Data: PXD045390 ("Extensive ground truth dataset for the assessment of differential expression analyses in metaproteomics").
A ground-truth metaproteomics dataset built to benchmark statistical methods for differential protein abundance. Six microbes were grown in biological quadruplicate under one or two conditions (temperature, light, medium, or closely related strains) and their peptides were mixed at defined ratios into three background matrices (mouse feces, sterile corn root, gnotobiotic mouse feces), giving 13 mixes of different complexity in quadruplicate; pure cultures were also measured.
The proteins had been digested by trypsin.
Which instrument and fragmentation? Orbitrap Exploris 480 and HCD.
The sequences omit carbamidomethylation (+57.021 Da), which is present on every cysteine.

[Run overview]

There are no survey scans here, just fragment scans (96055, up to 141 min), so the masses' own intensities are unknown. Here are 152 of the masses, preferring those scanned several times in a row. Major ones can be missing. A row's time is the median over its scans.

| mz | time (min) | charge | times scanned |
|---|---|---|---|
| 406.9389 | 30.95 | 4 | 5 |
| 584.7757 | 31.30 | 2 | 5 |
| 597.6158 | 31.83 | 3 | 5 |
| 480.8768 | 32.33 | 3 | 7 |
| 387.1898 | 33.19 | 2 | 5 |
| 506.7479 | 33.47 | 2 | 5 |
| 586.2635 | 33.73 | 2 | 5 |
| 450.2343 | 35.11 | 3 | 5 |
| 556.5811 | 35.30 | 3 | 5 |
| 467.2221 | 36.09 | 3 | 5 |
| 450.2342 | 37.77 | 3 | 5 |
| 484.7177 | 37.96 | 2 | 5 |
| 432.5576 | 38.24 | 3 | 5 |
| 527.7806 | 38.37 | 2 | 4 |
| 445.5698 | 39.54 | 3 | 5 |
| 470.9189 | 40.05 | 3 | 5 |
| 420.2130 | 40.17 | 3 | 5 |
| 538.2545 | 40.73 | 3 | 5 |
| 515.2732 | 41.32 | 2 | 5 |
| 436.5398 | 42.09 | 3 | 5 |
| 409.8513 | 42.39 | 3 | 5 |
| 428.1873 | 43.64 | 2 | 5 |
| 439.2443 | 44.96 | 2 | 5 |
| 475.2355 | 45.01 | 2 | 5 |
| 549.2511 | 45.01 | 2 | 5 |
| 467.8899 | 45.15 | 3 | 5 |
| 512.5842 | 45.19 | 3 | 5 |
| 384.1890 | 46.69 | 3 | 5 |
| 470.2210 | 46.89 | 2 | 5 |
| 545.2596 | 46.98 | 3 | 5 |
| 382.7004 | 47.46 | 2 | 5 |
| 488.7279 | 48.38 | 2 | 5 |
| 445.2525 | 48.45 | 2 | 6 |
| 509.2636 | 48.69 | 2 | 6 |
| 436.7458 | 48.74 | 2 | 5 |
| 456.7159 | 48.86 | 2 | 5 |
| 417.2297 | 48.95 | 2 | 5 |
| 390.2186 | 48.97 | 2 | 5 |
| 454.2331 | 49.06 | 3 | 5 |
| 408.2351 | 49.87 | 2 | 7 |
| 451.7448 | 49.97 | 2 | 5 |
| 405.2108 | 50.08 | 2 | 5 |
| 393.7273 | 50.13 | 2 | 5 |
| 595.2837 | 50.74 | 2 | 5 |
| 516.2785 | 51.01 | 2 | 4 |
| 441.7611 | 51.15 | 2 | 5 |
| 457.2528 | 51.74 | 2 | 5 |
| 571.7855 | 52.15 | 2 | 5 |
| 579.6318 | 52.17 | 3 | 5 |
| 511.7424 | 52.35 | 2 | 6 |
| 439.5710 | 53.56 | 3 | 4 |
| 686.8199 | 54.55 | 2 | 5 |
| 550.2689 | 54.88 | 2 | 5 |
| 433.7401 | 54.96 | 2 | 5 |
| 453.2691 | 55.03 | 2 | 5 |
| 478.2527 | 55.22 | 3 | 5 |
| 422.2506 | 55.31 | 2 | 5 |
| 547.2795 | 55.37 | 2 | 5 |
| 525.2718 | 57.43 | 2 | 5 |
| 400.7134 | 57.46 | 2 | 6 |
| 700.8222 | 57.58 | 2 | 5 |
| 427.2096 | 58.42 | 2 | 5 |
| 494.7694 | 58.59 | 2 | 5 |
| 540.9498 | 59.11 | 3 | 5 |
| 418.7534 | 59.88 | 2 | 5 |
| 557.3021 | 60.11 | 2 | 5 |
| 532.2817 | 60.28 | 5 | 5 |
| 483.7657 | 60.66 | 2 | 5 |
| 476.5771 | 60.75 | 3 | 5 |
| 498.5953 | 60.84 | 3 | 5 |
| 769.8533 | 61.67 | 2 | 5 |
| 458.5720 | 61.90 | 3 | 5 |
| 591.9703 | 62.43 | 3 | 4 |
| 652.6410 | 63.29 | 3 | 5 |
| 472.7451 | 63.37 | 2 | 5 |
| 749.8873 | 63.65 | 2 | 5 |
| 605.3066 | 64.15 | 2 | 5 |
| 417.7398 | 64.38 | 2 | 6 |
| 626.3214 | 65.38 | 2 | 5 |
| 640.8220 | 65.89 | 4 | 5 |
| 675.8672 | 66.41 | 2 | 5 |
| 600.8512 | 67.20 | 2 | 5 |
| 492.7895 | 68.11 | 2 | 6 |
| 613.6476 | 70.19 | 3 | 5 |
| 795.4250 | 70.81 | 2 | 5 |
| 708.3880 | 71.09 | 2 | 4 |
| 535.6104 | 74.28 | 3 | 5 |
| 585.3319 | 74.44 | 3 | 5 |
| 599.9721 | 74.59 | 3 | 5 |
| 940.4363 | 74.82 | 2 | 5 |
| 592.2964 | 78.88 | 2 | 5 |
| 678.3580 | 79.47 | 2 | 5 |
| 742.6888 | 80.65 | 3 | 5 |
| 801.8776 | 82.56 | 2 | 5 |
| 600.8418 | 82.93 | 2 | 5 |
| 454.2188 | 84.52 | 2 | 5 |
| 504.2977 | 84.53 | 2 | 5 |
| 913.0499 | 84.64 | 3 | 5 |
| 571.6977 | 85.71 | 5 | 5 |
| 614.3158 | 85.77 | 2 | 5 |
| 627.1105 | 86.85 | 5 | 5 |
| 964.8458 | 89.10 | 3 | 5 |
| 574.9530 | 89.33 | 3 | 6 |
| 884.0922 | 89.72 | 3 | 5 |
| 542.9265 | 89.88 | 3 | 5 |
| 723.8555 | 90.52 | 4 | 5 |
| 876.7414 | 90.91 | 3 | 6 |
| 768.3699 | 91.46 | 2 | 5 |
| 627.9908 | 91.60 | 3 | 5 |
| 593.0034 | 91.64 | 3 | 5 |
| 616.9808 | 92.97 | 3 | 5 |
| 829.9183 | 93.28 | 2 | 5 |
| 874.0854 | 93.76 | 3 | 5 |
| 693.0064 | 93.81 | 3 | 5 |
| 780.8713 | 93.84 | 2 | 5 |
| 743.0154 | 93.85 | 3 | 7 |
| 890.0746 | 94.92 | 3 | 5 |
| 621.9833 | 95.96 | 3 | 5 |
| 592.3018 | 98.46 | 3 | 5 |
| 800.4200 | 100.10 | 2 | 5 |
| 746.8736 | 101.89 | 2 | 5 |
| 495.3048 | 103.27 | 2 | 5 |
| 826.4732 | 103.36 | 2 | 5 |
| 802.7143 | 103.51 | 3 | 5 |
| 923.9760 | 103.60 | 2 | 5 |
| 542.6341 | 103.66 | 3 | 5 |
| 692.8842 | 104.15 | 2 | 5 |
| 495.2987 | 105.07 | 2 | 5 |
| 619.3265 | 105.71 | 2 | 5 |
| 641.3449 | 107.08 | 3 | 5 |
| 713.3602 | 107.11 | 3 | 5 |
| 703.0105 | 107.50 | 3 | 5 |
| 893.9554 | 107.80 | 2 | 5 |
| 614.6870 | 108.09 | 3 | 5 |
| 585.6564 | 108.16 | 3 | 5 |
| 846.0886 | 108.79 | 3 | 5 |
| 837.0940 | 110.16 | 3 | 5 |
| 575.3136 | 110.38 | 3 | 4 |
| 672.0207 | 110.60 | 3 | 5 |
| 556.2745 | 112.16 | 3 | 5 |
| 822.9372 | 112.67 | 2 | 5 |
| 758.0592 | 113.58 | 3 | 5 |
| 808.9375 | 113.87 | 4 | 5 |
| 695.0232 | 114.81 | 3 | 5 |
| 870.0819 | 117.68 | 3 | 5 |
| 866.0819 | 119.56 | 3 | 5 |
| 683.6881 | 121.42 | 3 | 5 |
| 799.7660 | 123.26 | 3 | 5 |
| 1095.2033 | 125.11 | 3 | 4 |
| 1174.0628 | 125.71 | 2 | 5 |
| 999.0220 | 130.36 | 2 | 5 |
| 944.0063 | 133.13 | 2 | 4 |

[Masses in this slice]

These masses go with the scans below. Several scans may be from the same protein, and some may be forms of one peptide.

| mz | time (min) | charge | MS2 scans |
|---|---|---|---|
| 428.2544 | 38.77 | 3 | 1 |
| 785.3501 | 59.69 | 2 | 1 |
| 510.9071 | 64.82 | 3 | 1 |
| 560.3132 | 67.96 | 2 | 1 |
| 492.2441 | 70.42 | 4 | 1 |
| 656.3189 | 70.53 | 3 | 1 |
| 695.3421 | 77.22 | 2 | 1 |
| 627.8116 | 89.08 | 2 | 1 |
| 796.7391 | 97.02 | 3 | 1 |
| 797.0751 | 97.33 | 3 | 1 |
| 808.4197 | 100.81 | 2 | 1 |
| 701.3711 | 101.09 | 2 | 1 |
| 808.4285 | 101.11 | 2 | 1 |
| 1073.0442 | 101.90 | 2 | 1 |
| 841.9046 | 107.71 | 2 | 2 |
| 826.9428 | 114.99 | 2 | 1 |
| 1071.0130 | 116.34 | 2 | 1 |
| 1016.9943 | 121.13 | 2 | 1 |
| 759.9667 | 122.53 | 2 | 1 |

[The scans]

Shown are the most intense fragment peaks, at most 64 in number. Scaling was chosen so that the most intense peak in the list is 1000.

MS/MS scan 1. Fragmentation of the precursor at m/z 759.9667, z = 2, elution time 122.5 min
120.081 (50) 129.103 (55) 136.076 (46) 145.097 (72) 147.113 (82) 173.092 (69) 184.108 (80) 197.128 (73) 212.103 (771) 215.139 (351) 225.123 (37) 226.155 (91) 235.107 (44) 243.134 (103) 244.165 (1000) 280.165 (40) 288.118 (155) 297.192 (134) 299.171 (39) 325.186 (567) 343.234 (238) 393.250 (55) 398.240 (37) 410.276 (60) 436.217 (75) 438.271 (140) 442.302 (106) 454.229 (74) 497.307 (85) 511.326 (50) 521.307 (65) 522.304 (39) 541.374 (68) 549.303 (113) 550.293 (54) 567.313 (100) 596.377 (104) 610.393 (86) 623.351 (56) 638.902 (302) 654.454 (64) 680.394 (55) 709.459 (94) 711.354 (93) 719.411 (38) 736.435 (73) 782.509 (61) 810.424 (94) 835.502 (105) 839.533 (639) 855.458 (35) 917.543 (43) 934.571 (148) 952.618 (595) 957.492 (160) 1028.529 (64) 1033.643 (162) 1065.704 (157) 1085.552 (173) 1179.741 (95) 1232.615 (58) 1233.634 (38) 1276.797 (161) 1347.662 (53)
Ions assigned: 147.113 -> y(1) | 244.165 -> y(2) | 343.234 -> y(3) | 442.302 -> y(4) | 541.374 -> y(5) | 654.454 -> y(6) | 782.509 -> y(7) | 839.533 -> y(8) | 952.618 -> y(9) | 1065.704 -> y(10) | 1179.741 -> y(11) | 1276.797 -> y(12) | 638.902 -> y(12) 2+ | 243.134 -> b(2) | 454.229 -> b(4) | 567.313 -> b(5) | 680.394 -> b(6) | 129.103 -> y(1)-H2O | 226.155 -> y(2)-H2O | 225.123 -> b(2)-H2O | 436.217 -> b(4)-H2O | 549.303 -> b(5)-H2O | 719.411 -> b(7)-H2O | 215.139 -> a(2) | 184.108 -> int(PN-CO) | 197.128 -> int(VP) | 212.103 -> int(PN) | 299.171 -> int(LGQ) | 325.186 -> int(LPN) | 398.240 -> int(NILG) | 438.271 -> int(LPNI) | 623.351 -> int(PNILGQ)
Possible identities:
* ELPNILGQLVVVPK 0.99
From: Solute-binding component of ABC transporter (RL0185, Q1MMX8, Rhizobium johnstonii)

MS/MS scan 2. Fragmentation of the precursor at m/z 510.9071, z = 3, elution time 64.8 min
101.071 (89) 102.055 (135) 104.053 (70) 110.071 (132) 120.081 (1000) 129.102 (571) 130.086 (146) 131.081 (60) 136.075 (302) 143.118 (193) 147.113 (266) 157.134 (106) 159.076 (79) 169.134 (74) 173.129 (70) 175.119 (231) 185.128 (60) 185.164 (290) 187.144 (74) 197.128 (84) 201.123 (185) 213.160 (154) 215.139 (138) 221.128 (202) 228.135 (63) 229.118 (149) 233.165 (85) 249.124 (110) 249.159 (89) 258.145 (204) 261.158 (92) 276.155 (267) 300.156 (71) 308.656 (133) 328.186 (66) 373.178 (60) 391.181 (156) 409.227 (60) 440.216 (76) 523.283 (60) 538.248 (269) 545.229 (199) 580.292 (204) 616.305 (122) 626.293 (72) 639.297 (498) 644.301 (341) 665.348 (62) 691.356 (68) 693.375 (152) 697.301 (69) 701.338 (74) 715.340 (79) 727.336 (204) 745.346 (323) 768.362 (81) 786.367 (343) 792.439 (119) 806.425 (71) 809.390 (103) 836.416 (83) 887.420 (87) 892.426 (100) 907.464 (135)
Ions assigned: 147.113 -> y(1) | 276.155 -> y(2) | 391.181 -> y(3) | 538.248 -> y(4) | 639.297 -> y(5) | 786.367 -> y(6) | 887.420 -> y(7) | 715.340 -> y(12) 2+ | 159.076 -> b(2) | 545.229 -> b(5) | 644.301 -> b(6) | 745.346 -> b(7) | 373.178 -> b(7) 2+ | 892.426 -> b(8) | 129.102 -> y(1)-H2O | 130.086 -> y(1)-NH3 | 258.145 -> y(2)-H2O | 768.362 -> y(6)-H2O | 626.293 -> b(6)-H2O | 727.336 -> b(7)-H2O | 131.081 -> a(2) | 616.305 -> a(6) | 173.129 -> int(VT-CO) | 201.123 -> int(VT) | 221.128 -> int(TF-CO) | 249.124 -> int(TF) | 102.055 -> immonium E | 120.081 -> immonium F
Possible identities:
* TGDRDVTFTFDEK 0.99
From: Solute-binding component of ABC transporter (RL0185, Q1MMX8, Rhizobium johnstonii)

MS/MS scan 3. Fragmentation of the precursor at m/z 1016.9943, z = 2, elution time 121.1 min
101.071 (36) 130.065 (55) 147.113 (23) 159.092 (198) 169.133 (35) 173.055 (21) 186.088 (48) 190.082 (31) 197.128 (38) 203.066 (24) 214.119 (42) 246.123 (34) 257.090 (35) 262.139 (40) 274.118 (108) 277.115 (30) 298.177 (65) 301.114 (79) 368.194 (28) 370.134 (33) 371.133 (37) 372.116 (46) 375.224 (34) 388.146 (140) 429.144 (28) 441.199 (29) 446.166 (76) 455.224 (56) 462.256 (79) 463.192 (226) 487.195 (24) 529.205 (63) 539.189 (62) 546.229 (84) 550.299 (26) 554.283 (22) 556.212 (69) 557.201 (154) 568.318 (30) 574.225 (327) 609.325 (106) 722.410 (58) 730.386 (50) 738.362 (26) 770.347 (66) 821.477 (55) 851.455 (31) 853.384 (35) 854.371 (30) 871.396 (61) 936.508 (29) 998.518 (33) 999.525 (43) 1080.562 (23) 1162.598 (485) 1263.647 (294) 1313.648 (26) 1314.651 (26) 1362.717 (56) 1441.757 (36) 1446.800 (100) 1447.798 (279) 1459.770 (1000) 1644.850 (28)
Ions assigned: 147.113 -> y(1) | 262.139 -> y(2) | 375.224 -> y(3) | 462.256 -> y(4) | 609.325 -> y(5) | 722.410 -> y(6) | 821.477 -> y(7) | 936.508 -> y(8) | 1162.598 -> y(10) | 1263.647 -> y(11) | 1362.717 -> y(12) | 1459.770 -> y(13) | 730.386 -> y(13) 2+ | 1644.850 -> y(15) | 274.118 -> b(2) | 446.166 -> b(4) | 574.225 -> b(5) | 770.347 -> b(7) | 871.396 -> b(8) | 1441.757 -> y(13)-H2O | 371.133 -> b(3)-H2O | 556.212 -> b(5)-H2O | 557.201 -> b(5)-NH3 | 853.384 -> b(8)-H2O | 854.371 -> b(8)-NH3 | 246.123 -> a(2) | 546.229 -> a(5) | 169.133 -> int(PV-CO) | 173.055 -> int(DG) | 186.088 -> int(GQ) | 197.128 -> int(PV) | 203.066 -> int(SD) | 298.177 -> int(PVT) | 301.114 -> int(DGQ) | 388.146 -> int(SDGQ) | 441.199 -> int(PEDV) | 554.283 -> int(PEDVI) | 101.071 -> immonium Q | 159.092 -> immonium W
Possible identities:
* WSDGQPVTPEDVIFSLDK 0.99
From: Solute-binding component of ABC transporter (RL0185, Q1MMX8, Rhizobium johnstonii)

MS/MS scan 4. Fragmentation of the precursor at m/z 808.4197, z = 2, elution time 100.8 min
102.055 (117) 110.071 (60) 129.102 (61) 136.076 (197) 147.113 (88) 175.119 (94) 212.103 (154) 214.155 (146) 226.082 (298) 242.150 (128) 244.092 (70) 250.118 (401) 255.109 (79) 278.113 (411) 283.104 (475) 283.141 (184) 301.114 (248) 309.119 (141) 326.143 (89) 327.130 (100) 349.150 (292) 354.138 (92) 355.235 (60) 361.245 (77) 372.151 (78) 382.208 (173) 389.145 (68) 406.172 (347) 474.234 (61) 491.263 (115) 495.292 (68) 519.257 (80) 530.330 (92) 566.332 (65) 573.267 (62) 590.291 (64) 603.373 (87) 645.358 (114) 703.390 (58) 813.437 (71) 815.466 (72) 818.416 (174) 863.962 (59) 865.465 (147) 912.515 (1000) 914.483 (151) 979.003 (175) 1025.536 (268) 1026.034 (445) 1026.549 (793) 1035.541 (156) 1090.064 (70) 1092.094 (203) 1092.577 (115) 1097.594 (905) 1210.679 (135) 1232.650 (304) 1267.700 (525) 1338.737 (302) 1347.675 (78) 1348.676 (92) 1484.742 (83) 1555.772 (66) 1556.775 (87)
Ions assigned: 175.119 -> y(1) | 530.330 -> y(4) | 645.358 -> y(5) | 815.466 -> y(7) | 912.515 -> y(8) | 1026.549 -> y(9) | 1097.594 -> y(10) | 1210.679 -> y(11) | 1267.700 -> y(12) | 1338.737 -> y(13) | 278.113 -> b(2) | 349.150 -> b(3) | 406.172 -> b(4) | 519.257 -> b(5) | 590.291 -> b(6) | 389.145 -> b(4)-NH3 | 573.267 -> b(6)-NH3 | 250.118 -> a(2) | 491.263 -> a(5) | 212.103 -> int(NP) | 242.150 -> int(AGI) | 283.141 -> int(ANP) | 382.208 -> int(NPAV) | 102.055 -> immonium E | 136.076 -> immonium Y
Possible identities:
* NYAGIANPAVDELIR 0.90
From: Solute-binding component of ABC transporter (RL0185, Q1MMX8, Rhizobium johnstonii)
Looks chimeric with: ENGAPNAVIAHDPNGVFDIETLK (3+), giving 147.113 -> y(1) | 244.092 -> b(2) | 301.114 -> b(3) | 361.245 -> y(3) | 372.151 -> b(4) | 603.373 -> y(5) | 865.465 -> y(7) | 1232.650 -> y(11) | 1347.675 -> y(12) | 1484.742 -> y(13) | 1555.772 -> y(14)

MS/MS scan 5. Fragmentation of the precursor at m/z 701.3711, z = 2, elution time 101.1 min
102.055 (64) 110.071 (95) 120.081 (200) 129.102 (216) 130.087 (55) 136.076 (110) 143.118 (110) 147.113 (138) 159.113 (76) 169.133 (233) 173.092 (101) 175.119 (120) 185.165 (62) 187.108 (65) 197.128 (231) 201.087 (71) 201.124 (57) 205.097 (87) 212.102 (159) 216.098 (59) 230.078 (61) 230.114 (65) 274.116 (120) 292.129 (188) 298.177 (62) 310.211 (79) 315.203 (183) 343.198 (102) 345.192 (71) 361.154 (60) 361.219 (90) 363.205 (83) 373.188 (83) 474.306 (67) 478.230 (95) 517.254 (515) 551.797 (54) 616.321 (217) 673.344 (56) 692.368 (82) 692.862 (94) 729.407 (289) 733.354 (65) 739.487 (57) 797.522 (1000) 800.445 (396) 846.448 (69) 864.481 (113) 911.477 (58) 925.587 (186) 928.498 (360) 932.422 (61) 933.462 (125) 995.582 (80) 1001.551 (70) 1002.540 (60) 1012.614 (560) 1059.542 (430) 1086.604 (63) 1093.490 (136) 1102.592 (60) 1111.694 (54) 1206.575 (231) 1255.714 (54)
Ions assigned: 175.119 -> y(1) | 517.254 -> y(4) | 616.321 -> y(5) | 729.407 -> y(6) | 800.445 -> y(7) | 928.498 -> y(8) | 1059.542 -> y(9) | 173.092 -> b(2) | 230.114 -> b(3) | 343.198 -> b(4) | 911.477 -> y(8)-NH3 | 212.102 -> b(3)-H2O | 315.203 -> a(4) | 692.368 -> precursor-H2O 2+ | 692.862 -> precursor-NH3 2+ | 310.211 -> int(LVP) | 373.188 -> int(IMQ)
Possible identities:
* ATGIMQALVPNMR 0.99
From: Solute-binding component of ABC transporter (RL0185, Q1MMX8, Rhizobium johnstonii)
Looks chimeric with: FGSVSQPLLLSVR (2+), giving 205.097 -> b(2) | 292.129 -> b(3) | 361.219 -> y(3) | 474.306 -> y(4) | 478.230 -> b(5) | 797.522 -> y(7) | 925.587 -> y(8) | 1012.614 -> y(9)

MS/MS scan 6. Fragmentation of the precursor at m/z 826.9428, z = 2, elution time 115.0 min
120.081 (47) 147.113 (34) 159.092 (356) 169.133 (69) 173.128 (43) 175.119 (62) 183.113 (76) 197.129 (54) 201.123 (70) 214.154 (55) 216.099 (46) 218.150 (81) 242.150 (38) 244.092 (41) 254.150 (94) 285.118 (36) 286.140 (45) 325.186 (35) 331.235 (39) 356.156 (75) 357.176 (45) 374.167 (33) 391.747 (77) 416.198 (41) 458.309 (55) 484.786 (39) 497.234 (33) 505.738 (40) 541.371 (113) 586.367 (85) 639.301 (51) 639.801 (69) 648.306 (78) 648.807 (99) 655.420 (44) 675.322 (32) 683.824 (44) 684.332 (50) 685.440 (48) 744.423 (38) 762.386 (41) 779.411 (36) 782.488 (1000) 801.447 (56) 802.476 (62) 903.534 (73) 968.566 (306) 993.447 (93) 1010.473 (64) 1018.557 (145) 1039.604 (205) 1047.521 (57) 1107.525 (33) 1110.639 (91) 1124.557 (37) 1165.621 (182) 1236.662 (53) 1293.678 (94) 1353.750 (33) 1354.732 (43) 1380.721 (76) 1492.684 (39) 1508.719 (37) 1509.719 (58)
Ions assigned: 147.113 -> y(1) | 218.150 -> y(2) | 331.235 -> y(3) | 541.371 -> y(5) | 655.420 -> y(6) | 802.476 -> y(7) | 903.534 -> y(8) | 1018.557 -> y(9) | 1165.621 -> y(10) | 1236.662 -> y(11) | 1293.678 -> y(12) | 1380.721 -> y(13) | 201.123 -> b(2) | 183.113 -> b(2)-H2O | 254.150 -> b(3)-H2O | 173.128 -> a(2) | 216.099 -> int(ASG) | 325.186 -> int(NPL) | 120.081 -> immonium F
Possible identities:
* LSASGAFDTFNPLLAK selected as M+1 0.95
From: Solute-binding component of ABC transporter (RL0185, Q1MMX8, Rhizobium johnstonii)

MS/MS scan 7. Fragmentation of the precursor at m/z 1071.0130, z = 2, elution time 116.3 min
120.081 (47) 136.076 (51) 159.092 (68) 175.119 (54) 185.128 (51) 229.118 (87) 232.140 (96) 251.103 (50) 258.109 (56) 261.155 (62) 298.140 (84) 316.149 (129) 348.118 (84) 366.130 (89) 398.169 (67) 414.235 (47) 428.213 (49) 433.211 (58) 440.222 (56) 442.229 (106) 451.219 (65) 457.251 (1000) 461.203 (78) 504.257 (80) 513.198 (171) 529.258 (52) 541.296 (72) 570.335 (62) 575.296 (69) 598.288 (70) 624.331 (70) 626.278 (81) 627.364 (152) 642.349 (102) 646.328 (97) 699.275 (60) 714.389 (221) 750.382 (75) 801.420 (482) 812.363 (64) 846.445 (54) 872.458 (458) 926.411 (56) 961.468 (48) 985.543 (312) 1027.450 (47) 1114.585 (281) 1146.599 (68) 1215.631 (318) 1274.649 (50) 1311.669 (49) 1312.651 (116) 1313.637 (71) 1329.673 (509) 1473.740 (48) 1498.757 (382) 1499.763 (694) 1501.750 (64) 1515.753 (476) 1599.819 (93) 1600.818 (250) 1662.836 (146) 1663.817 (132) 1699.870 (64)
Ions assigned: 175.119 -> y(1) | 232.140 -> y(2) | 457.251 -> y(4) | 570.335 -> y(5) | 714.389 -> y(7) | 801.420 -> y(8) | 872.458 -> y(9) | 985.543 -> y(10) | 1114.585 -> y(11) | 1215.631 -> y(12) | 1329.673 -> y(13) | 1515.753 -> y(14) | 1662.836 -> y(15) | 229.118 -> b(2) | 316.149 -> b(3) | 626.278 -> b(5) | 812.363 -> b(6) | 926.411 -> b(7) | 1027.450 -> b(8) | 440.222 -> y(4)-NH3 | 1311.669 -> y(13)-H2O | 1312.651 -> y(13)-NH3 | 298.140 -> b(3)-H2O | 461.203 -> b(4)-H2O | 598.288 -> a(5) | 251.103 -> int(SY) | 348.118 -> int(DSY-H2O) | 366.130 -> int(DSY) | 398.169 -> int(SYF) | 513.198 -> int(DSYF) | 120.081 -> immonium F | 136.076 -> immonium Y | 159.092 -> immonium W
Possible identities:
* IDSYFWNTELASSGLPQGR 0.99
From: Solute-binding component of ABC transporter (RL0185, Q1MMX8, Rhizobium johnstonii)
Looks chimeric with: ALAGEVTPQQALDTVAAGWNK (2+), giving 185.128 -> b(2) | 261.155 -> y(2) | 442.229 -> b(5) | 504.257 -> y(4) | 541.296 -> b(6) | 575.296 -> y(5) | 642.349 -> b(7) | 646.328 -> y(6) | 846.445 -> y(8) | 961.468 -> y(9) | 1498.757 -> y(14) | 1599.819 -> y(15)

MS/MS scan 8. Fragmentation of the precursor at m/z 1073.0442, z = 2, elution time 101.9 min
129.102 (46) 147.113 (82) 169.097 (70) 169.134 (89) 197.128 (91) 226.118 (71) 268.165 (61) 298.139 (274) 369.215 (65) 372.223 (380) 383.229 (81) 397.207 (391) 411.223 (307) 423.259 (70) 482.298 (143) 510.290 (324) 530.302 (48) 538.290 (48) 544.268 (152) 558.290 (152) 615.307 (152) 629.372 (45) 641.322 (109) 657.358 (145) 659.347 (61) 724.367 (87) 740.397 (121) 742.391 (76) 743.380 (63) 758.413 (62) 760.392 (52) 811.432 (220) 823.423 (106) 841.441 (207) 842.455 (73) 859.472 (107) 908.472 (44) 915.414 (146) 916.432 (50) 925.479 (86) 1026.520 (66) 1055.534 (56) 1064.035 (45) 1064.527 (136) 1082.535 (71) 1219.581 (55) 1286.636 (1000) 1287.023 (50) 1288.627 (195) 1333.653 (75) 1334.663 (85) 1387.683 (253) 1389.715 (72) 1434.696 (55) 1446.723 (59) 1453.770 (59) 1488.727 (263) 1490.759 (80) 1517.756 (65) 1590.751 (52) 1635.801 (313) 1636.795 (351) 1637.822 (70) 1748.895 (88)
Ions assigned: 147.113 -> y(1) | 372.223 -> y(3) | 544.268 -> y(5) | 615.307 -> y(6) | 811.432 -> y(8) | 925.479 -> y(9) | 1026.520 -> y(10) | 1286.636 -> y(12) | 1387.683 -> y(13) | 1488.727 -> y(14) | 1635.801 -> y(15) | 1748.895 -> y(16) | 197.128 -> b(2) | 268.165 -> b(3) | 397.207 -> b(4) | 510.290 -> b(5) | 657.358 -> b(6) | 758.413 -> b(7) | 1334.663 -> b(12) | 129.102 -> y(1)-H2O | 740.397 -> b(7)-H2O | 841.441 -> b(8)-H2O | 169.134 -> a(2) | 369.215 -> a(4) | 482.298 -> a(5) | 1064.035 -> precursor-H2O 2+ | 1064.527 -> precursor-NH3 2+ | 169.097 -> int(PA) | 226.118 -> int(PQ) | 298.139 -> int(PAE) | 411.223 -> int(PAEI) | 558.290 -> int(PAEIF) | 1636.795 -> y(15) 13C
Possible identities:
* VPAEIFTTPYTNPVAGDPQK 0.99
From: Solute-binding component of ABC transporter (RL0185, Q1MMX8, Rhizobium johnstonii)

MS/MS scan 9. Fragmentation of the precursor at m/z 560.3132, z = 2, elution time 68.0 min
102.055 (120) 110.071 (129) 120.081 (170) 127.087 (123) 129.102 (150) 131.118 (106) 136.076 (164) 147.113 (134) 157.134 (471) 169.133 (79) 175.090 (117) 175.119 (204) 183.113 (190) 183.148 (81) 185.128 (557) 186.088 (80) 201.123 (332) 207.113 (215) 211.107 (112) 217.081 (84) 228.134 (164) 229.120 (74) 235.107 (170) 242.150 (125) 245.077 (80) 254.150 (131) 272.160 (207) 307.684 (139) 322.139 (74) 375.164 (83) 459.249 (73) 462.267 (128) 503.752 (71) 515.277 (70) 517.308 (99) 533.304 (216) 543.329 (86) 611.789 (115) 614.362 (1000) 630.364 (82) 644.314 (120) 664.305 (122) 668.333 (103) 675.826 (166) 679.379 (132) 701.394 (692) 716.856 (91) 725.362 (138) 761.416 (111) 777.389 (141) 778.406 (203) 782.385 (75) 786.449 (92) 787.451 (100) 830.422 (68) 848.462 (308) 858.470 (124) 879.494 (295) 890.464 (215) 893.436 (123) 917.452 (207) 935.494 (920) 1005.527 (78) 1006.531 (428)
Ions assigned: 175.119 -> y(1) | 517.308 -> y(5) | 614.362 -> y(6) | 307.684 -> y(6) 2+ | 701.394 -> y(7) | 848.462 -> y(8) | 935.494 -> y(9) | 1006.531 -> y(10) | 185.128 -> b(2) | 272.160 -> b(3) | 459.249 -> y(9)-H2O 2+ | 254.150 -> b(3)-H2O | 157.134 -> a(2) | 207.113 -> int(SF-CO) | 235.107 -> int(SF) | 322.139 -> int(SFS) | 120.081 -> immonium F
Possible identities:
* IASFSPGATIR 0.99
From: Solute-binding component of ABC transporter (RL0185, Q1MMX8, Rhizobium johnstonii)

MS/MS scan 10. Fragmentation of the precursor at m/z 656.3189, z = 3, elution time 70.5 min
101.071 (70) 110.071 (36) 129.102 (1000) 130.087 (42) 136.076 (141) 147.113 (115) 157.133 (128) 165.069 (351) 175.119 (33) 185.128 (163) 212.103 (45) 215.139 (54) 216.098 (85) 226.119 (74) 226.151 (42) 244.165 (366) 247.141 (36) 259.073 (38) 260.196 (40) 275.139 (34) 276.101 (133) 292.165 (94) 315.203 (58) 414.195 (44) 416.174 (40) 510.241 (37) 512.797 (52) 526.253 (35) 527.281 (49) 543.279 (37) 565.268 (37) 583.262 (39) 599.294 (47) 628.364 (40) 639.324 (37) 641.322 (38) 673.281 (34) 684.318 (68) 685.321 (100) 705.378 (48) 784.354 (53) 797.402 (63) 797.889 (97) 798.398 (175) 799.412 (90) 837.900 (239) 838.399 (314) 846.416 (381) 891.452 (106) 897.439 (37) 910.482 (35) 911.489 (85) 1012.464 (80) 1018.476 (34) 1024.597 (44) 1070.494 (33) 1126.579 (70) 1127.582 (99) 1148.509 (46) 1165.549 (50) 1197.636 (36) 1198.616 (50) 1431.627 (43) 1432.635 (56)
Ions assigned: 147.113 -> y(1) | 244.165 -> y(2) | 315.203 -> y(3) | 527.281 -> y(5) | 641.322 -> y(6) | 1018.476 -> y(9) | 1165.549 -> y(10) | 837.900 -> y(15) 2+ | 292.165 -> b(2) | 129.102 -> y(1)-H2O | 130.087 -> y(1)-NH3 | 275.139 -> b(2)-NH3 | 510.241 -> int(PGFAH) | 110.071 -> immonium H | 136.076 -> immonium Y | 838.399 -> y(15) 2+ 13C
Possible identities:
* YKPGFAHFDYVNPDAPK selected as M+1 0.99
From: Solute-binding component of ABC transporter (RL0185, Q1MMX8, Rhizobium johnstonii)

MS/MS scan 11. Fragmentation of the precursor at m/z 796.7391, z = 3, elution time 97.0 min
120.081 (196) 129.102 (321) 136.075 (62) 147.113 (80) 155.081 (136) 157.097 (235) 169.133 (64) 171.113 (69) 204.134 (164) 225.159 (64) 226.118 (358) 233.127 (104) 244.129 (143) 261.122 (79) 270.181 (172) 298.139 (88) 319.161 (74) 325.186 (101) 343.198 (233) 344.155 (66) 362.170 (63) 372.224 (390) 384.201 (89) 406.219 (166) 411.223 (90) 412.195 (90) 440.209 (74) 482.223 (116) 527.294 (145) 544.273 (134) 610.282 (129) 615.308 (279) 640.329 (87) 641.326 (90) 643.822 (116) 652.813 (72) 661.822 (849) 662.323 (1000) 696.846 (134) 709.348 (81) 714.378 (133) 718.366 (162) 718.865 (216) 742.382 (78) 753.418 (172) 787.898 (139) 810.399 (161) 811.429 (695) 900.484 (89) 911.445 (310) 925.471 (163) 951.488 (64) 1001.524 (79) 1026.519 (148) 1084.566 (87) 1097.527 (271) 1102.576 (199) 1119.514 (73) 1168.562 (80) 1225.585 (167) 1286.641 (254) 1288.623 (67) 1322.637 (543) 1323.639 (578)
Relative to scan 8, the neutral mass is about 243.12 Da heavier. Recurring here: scan 8's y(1), y(3), y(5), y(6), y(8), y(9), y(10) and y(12). Moved by the same mass: scan 8's b(4) to 640.329 (b(6) here), b(5) to 753.418 (b(7) here), b(6) to 900.484 (b(8) here), b(7) to 1001.524 (b(9) here).
Ions assigned: 147.113 -> y(1) | 372.224 -> y(3) | 544.273 -> y(5) | 615.308 -> y(6) | 714.378 -> y(7) | 811.429 -> y(8) | 406.219 -> y(8) 2+ | 925.471 -> y(9) | 1026.519 -> y(10) | 1286.641 -> y(12) | 643.822 -> y(12) 2+ | 244.129 -> b(2) | 343.198 -> b(3) | 640.329 -> b(6) | 753.418 -> b(7) | 900.484 -> b(8) | 1001.524 -> b(9) | 1102.576 -> b(10) | 951.488 -> b(18) 2+ | 129.102 -> y(1)-H2O | 226.118 -> b(2)-H2O | 325.186 -> b(3)-H2O | 1084.566 -> b(10)-H2O | 298.139 -> int(PAE) | 362.170 -> int(TPY) | 411.223 -> int(PAEI) | 120.081 -> immonium F | 136.075 -> immonium Y
Possible identities:
* DKVPAEIFTTPYTNPVAGDPQK 0.99
From: Solute-binding component of ABC transporter (RL0185, Q1MMX8, Rhizobium johnstonii)
Looks chimeric with: GVLPGAWTTVQYDGK (2+), giving 157.097 -> b(2) | 204.134 -> y(2) | 270.181 -> b(3) | 319.161 -> y(3) | 482.223 -> y(4) | 610.282 -> y(5) | 709.348 -> y(6) | 810.399 -> y(7) | 911.445 -> y(8) | 1097.527 -> y(9) | 1168.562 -> y(10) | 1225.585 -> y(11) | 1322.637 -> y(12)

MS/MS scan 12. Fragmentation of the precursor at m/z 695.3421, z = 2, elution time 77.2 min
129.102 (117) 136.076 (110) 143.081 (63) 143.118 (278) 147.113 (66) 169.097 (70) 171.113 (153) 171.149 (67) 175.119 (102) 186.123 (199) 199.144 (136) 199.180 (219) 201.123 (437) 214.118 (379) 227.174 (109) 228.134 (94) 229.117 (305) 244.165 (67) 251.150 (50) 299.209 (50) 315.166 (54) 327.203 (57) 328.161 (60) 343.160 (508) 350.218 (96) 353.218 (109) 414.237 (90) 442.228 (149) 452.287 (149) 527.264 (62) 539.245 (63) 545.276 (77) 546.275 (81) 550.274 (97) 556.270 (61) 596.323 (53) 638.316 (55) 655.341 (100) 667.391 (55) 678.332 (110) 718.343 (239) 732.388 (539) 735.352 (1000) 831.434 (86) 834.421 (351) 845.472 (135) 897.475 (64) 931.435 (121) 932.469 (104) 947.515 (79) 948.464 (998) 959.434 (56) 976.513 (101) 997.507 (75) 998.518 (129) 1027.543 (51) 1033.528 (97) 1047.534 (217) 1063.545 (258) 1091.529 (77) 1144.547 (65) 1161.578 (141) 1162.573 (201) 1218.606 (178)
Ions assigned: 175.119 -> y(1) | 550.274 -> y(4) | 678.332 -> y(5) | 735.352 -> y(6) | 834.421 -> y(7) | 948.464 -> y(8) | 1047.534 -> y(9) | 1161.578 -> y(10) | 229.117 -> b(2) | 343.160 -> b(3) | 442.228 -> b(4) | 556.270 -> b(5) | 655.341 -> b(6) | 931.435 -> y(8)-NH3 | 1144.547 -> y(10)-NH3 | 539.245 -> b(5)-NH3 | 638.316 -> b(6)-NH3 | 201.123 -> a(2) | 315.166 -> a(3) | 228.134 -> int(LN) | 328.161 -> int(NVN) | 1162.573 -> y(10) 13C
Possible identities:
* DLNVNVGQNNFR 0.90
From: Solute-binding component of ABC transporter (RL0185, Q1MMX8, Rhizobium johnstonii)
Looks chimeric with: AAALSMIPTSTGAAK (2+), giving 143.081 -> b(2) | 147.113 -> y(1) | 214.118 -> b(3) | 327.203 -> b(4) | 414.237 -> b(5) | 545.276 -> b(6) | 732.388 -> y(8) | 845.472 -> y(9) | 976.513 -> y(10) | 1063.545 -> y(11)

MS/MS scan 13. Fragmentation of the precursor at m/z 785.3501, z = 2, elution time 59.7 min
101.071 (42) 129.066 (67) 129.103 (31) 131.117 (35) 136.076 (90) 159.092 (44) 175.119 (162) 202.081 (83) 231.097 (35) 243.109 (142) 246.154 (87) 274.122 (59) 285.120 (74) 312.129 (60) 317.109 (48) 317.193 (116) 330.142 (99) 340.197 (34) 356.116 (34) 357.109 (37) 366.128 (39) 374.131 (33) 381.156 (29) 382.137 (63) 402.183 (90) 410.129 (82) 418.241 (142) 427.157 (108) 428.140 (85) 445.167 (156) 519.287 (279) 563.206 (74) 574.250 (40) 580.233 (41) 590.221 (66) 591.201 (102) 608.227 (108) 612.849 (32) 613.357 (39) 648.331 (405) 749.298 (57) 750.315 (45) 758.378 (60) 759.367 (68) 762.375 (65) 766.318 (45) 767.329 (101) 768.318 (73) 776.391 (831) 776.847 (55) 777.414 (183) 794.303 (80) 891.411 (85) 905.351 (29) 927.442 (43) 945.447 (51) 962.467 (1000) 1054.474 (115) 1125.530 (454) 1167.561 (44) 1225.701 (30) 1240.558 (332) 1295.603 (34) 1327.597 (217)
Ions assigned: 175.119 -> y(1) | 246.154 -> y(2) | 317.193 -> y(3) | 418.241 -> y(4) | 519.287 -> y(5) | 648.331 -> y(6) | 776.391 -> y(7) | 962.467 -> y(8) | 1125.530 -> y(9) | 1240.558 -> y(10) | 1327.597 -> y(11) | 129.066 -> b(2) | 243.109 -> b(3) | 330.142 -> b(4) | 445.167 -> b(5) | 608.227 -> b(6) | 794.303 -> b(7) | 758.378 -> y(7)-H2O | 759.367 -> y(7)-NH3 | 945.447 -> y(8)-NH3 | 312.129 -> b(4)-H2O | 427.157 -> b(5)-H2O | 428.140 -> b(5)-NH3 | 590.221 -> b(6)-H2O | 591.201 -> b(6)-NH3 | 101.071 -> a(2) | 580.233 -> a(6) | 766.318 -> a(7) | 202.081 -> int(NS) | 231.097 -> int(ET) | 317.109 -> int(NSD) | 366.128 -> int(SDY) | 374.131 -> int(GNSD) | 136.076 -> immonium Y | 159.092 -> immonium W
Possible identities:
* AGNSDYWQETTAAR 0.99
From: Solute-binding component of ABC transporter (RL0185, Q1MMX8, Rhizobium johnstonii)
Looks chimeric with: ICQIYEGTSDVQR (2+), giving 274.122 -> b(2) | 402.183 -> b(3) | 762.375 -> y(7) | 891.411 -> y(8) | 1054.474 -> y(9) | 1167.561 -> y(10)

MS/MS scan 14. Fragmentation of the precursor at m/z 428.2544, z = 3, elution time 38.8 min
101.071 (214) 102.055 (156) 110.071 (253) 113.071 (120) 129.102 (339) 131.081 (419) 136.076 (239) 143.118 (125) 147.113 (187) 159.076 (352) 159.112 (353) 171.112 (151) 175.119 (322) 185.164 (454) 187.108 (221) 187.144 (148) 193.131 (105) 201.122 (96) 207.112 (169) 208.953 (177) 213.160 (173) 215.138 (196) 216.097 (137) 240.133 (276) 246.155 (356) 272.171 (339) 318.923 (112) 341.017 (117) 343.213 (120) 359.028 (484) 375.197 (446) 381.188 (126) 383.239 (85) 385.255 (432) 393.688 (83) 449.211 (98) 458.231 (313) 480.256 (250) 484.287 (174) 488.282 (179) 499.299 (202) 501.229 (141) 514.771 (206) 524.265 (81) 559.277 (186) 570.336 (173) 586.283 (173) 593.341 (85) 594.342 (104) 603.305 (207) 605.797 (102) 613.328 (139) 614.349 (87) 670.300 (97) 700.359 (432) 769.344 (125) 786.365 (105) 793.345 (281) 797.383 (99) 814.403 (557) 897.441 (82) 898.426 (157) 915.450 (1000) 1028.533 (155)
Ions assigned: 175.119 -> y(1) | 385.255 -> y(3) | 193.131 -> y(3) 2+ | 499.299 -> y(4) | 570.336 -> y(5) | 614.349 -> b(5) | 102.055 -> immonium E
Possible identities:
* VKKEEVANPLR 0.90
From: Solute-binding component of ABC transporter (RL0185, Q1MMX8, Rhizobium johnstonii)
Looks chimeric with: ASVITNSETHVK (3+), giving 147.113 -> y(1) | 159.076 -> b(2) | 383.239 -> y(3) | 484.287 -> y(4) | 613.328 -> y(5) | 700.359 -> y(6) | 814.403 -> y(7) | 915.450 -> y(8) | 1028.533 -> y(9)

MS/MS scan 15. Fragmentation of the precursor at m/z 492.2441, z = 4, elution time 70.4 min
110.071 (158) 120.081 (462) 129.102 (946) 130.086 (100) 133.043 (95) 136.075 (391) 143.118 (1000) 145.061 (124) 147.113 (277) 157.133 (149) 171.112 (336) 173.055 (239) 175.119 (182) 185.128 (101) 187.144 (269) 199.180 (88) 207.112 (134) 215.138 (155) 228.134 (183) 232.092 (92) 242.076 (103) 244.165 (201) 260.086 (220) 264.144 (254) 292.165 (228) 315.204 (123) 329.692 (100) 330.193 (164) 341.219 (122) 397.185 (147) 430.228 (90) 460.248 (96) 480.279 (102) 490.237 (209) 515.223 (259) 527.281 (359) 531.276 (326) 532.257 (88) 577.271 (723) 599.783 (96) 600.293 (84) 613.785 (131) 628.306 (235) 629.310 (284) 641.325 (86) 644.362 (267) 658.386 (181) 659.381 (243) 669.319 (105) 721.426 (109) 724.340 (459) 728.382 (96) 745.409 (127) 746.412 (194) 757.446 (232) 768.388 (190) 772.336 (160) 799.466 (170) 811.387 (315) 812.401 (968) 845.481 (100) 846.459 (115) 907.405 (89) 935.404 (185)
Ions assigned: 147.113 -> y(1) | 244.165 -> y(2) | 315.204 -> y(3) | 430.228 -> y(4) | 527.281 -> y(5) | 264.144 -> y(5) 2+ | 641.325 -> y(6) | 292.165 -> b(2) | 532.257 -> b(9) 2+ | 613.785 -> b(10) 2+ | 129.102 -> y(1)-H2O | 130.086 -> y(1)-NH3 | 110.071 -> immonium H | 120.081 -> immonium F | 136.075 -> immonium Y
Possible identities:
* YKPGFAHFDYVNPDAPK 0.99
From: Solute-binding component of ABC transporter (RL0185, Q1MMX8, Rhizobium johnstonii)
Looks chimeric with: DGSFSWER (2+), giving 173.055 -> b(2) | 175.119 -> y(1) | 260.086 -> b(3) | 490.237 -> y(3) | 577.271 -> y(4) | 724.340 -> y(5)

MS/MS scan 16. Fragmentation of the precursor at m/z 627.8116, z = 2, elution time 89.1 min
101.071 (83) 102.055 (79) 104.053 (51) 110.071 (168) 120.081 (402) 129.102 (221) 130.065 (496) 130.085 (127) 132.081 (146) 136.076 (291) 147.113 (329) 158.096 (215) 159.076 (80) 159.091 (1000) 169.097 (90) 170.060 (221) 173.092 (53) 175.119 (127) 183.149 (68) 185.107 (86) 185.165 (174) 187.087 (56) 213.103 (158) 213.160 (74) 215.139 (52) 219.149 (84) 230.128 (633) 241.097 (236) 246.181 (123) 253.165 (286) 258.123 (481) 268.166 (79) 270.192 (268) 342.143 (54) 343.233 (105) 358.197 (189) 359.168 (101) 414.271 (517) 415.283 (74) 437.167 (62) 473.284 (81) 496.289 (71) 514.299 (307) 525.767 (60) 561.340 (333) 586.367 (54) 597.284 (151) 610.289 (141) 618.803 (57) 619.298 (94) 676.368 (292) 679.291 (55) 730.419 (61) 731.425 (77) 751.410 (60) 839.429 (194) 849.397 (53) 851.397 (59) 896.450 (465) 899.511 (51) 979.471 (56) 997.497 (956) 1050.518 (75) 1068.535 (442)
Ions assigned: 147.113 -> y(1) | 246.181 -> y(2) | 414.271 -> y(4) | 561.340 -> y(5) | 676.368 -> y(6) | 839.429 -> y(7) | 896.450 -> y(8) | 997.497 -> y(9) | 1068.535 -> y(10) | 258.123 -> b(2) | 359.168 -> b(3) | 129.102 -> y(1)-H2O | 130.085 -> y(1)-NH3 | 1050.518 -> y(10)-H2O | 525.767 -> y(10)-H2O 2+ | 230.128 -> a(2) | 618.803 -> precursor-H2O 2+ | 619.298 -> precursor-NH3 2+ | 159.076 -> int(TG) | 169.097 -> int(PA) | 173.092 -> int(AT) | 268.166 -> int(PAV) | 437.167 -> int(TGYD) | 120.081 -> immonium F | 136.076 -> immonium Y | 159.091 -> immonium W
Possible identities:
* WATGYDFPAVK 0.99
From: Solute-binding component of ABC transporter (RL0185, Q1MMX8, Rhizobium johnstonii)

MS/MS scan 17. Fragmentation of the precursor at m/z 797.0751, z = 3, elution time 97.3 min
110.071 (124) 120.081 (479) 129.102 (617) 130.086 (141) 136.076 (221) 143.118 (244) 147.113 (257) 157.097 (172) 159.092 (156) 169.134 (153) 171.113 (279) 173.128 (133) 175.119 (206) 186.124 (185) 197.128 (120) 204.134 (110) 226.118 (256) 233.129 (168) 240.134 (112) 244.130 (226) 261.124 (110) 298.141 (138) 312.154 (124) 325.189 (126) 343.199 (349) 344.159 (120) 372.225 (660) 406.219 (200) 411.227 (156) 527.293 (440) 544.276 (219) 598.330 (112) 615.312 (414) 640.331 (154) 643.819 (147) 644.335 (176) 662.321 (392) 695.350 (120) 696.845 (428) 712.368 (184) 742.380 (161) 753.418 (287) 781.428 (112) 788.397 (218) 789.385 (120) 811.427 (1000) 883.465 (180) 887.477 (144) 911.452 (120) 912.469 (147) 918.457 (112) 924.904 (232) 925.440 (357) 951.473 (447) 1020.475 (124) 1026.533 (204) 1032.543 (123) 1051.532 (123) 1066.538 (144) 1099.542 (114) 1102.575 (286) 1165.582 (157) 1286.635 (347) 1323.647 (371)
Ions assigned: 147.113 -> y(1) | 372.225 -> y(3) | 544.276 -> y(5) | 615.312 -> y(6) | 811.427 -> y(8) | 406.219 -> y(8) 2+ | 1026.533 -> y(10) | 1286.635 -> y(12) | 643.819 -> y(12) 2+ | 244.130 -> b(2) | 343.199 -> b(3) | 640.331 -> b(6) | 753.418 -> b(7) | 1102.575 -> b(10) | 789.385 -> b(14) 2+ | 951.473 -> b(18) 2+ | 129.102 -> y(1)-H2O | 130.086 -> y(1)-NH3 | 226.118 -> b(2)-H2O | 325.189 -> b(3)-H2O | 312.154 -> b(6)-NH3 2+ | 883.465 -> b(8)-NH3 | 143.118 -> int(VA-CO) | 169.134 -> int(VP-CO) | 171.113 -> int(VA) | 197.128 -> int(VP) | 233.129 -> int(PY-CO) | 261.124 -> int(PY) | 298.141 -> int(PAE) | 411.227 -> int(PAEI) | 120.081 -> immonium F | 136.076 -> immonium Y
Possible identities:
* DKVPAEIFTTPYTNPVAGDPQK selected as M+1 0.99
From: Solute-binding component of ABC transporter (RL0185, Q1MMX8, Rhizobium johnstonii)

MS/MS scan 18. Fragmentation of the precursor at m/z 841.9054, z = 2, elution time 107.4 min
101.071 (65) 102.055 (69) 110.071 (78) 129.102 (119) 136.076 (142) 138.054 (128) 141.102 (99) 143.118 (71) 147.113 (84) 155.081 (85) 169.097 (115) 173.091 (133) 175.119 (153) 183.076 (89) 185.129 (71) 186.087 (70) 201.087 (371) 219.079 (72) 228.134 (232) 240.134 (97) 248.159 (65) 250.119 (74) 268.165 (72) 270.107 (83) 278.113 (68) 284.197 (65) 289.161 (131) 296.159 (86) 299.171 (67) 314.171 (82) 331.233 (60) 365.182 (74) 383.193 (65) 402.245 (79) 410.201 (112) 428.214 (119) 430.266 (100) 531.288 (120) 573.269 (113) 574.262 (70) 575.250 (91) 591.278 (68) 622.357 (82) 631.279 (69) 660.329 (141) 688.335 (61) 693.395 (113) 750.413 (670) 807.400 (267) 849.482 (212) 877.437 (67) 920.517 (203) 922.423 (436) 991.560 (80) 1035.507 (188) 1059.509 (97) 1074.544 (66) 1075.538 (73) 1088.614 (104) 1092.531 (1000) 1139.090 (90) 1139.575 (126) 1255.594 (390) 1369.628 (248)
Ions assigned: 175.119 -> y(1) | 289.161 -> y(2) | 402.245 -> y(3) | 531.288 -> y(4) | 660.329 -> y(5) | 807.400 -> y(6) | 922.423 -> y(7) | 1035.507 -> y(8) | 1092.531 -> y(9) | 1255.594 -> y(10) | 1369.628 -> y(11) | 201.087 -> b(2) | 314.171 -> b(3) | 428.214 -> b(4) | 591.278 -> b(5) | 183.076 -> b(2)-H2O | 296.159 -> b(3)-H2O | 410.201 -> b(4)-H2O | 573.269 -> b(5)-H2O | 102.055 -> a(1) | 173.091 -> a(2) | 185.129 -> int(AL) | 228.134 -> int(LN) | 250.119 -> int(NY-CO) | 278.113 -> int(NY) | 299.171 -> int(ALN) | 136.076 -> immonium Y
Possible identities:
* EALNYGLDFEELNR 0.99
From: Solute-binding component of ABC transporter (RL0185, Q1MMX8, Rhizobium johnstonii)
Looks chimeric with: AM(+15.99)ENLLQKDPSINVIHTINEPAAVGAYQALK (4+), giving 147.113 -> y(1) | 219.079 -> b(2) | 331.233 -> y(3) | 575.250 -> b(5) | 622.357 -> y(5) | 688.335 -> b(6) | 693.395 -> y(6) | 750.413 -> y(7) | 849.482 -> y(8) | 920.517 -> y(9) | 991.560 -> y(10) | 1059.509 -> b(9) | 1088.614 -> y(11)

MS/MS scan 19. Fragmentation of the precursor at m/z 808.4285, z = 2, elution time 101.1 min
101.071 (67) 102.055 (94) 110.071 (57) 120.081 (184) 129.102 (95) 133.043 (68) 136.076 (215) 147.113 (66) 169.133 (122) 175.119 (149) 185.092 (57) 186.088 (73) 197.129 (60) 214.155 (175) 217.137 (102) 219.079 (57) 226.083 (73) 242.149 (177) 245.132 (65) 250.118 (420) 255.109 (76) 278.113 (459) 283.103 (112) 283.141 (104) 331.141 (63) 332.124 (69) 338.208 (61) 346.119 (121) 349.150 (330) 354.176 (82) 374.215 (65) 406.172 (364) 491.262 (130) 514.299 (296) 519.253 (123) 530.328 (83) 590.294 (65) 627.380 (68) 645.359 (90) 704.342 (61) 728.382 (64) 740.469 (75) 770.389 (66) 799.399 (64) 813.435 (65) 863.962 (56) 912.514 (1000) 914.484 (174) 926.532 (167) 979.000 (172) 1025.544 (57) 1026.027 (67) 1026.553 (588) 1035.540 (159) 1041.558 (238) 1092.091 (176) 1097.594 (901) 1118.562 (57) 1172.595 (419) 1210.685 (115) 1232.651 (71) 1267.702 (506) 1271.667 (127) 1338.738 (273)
Same precursor as scan 4 and at about the same time. Recurring here: scan 4's y(4), y(5), y(8), y(9), y(10), y(11), y(12) and y(13).
Ions assigned: 175.119 -> y(1) | 530.328 -> y(4) | 645.359 -> y(5) | 912.514 -> y(8) | 1026.553 -> y(9) | 1097.594 -> y(10) | 1210.685 -> y(11) | 1267.702 -> y(12) | 1338.738 -> y(13) | 278.113 -> b(2) | 349.150 -> b(3) | 406.172 -> b(4) | 519.253 -> b(5) | 590.294 -> b(6) | 704.342 -> b(7) | 331.141 -> b(3)-H2O | 332.124 -> b(3)-NH3 | 250.118 -> a(2) | 491.262 -> a(5) | 186.088 -> int(AN) | 242.149 -> int(AGI) | 283.141 -> int(ANP) | 354.176 -> int(ANPA) | 102.055 -> immonium E | 136.076 -> immonium Y
Possible identities:
* NYAGIANPAVDELIR 0.99
From: Solute-binding component of ABC transporter (RL0185, Q1MMX8, Rhizobium johnstonii)

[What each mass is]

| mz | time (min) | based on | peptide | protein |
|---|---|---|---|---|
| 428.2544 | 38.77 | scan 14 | VKKEEVANPLR | Solute-binding component of ABC transporter (Q1MMX8) |
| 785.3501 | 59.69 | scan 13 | AGNSDYWQETTAAR | Solute-binding component of ABC transporter (Q1MMX8) |
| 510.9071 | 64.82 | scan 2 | TGDRDVTFTFDEK | Solute-binding component of ABC transporter (Q1MMX8) |
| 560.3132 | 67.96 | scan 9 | IASFSPGATIR | Solute-binding component of ABC transporter (Q1MMX8) |
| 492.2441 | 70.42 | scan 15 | YKPGFAHFDYVNPDAPK | Solute-binding component of ABC transporter (Q1MMX8) |
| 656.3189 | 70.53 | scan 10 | YKPGFAHFDYVNPDAPK selected as M+1 | Solute-binding component of ABC transporter (Q1MMX8) |
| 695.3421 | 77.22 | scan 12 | DLNVNVGQNNFR | Solute-binding component of ABC transporter (Q1MMX8) |
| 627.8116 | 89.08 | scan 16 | WATGYDFPAVK | Solute-binding component of ABC transporter (Q1MMX8) |
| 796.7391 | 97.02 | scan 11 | DKVPAEIFTTPYTNPVAGDPQK | Solute-binding component of ABC transporter (Q1MMX8) |
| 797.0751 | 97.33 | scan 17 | DKVPAEIFTTPYTNPVAGDPQK selected as M+1 | Solute-binding component of ABC transporter (Q1MMX8) |
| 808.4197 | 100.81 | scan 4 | NYAGIANPAVDELIR | Solute-binding component of ABC transporter (Q1MMX8) |
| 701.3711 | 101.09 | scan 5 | ATGIMQALVPNMR | Solute-binding component of ABC transporter (Q1MMX8) |
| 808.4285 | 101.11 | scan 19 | NYAGIANPAVDELIR | Solute-binding component of ABC transporter (Q1MMX8) |
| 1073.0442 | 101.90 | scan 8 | VPAEIFTTPYTNPVAGDPQK | Solute-binding component of ABC transporter (Q1MMX8) |
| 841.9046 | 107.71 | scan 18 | EALNYGLDFEELNR | Solute-binding component of ABC transporter (Q1MMX8) |
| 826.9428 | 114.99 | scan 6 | LSASGAFDTFNPLLAK selected as M+1 | Solute-binding component of ABC transporter (Q1MMX8) |
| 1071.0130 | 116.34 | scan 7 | IDSYFWNTELASSGLPQGR | Solute-binding component of ABC transporter (Q1MMX8) |
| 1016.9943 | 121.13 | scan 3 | WSDGQPVTPEDVIFSLDK | Solute-binding component of ABC transporter (Q1MMX8) |
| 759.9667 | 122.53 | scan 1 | ELPNILGQLVVVPK | Solute-binding component of ABC transporter (Q1MMX8) |

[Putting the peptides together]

- Scans 1, 2, 3, 4, 5, 6, 7, 8, 9, 10, 11, 12, 13, 14, 15, 16, 17, 18 and 19: 16 peptides of Solute-binding component of ABC transporter (RL0185, Q1MMX8, Rhizobium johnstonii). These scans cover residues 42-58, 64-79, 131-148, 169-181, 185-198, 229-239, 250-261, 280-304, 308-331, 342-355, 365-383, 393-414 and 528-542 of its 610 residues.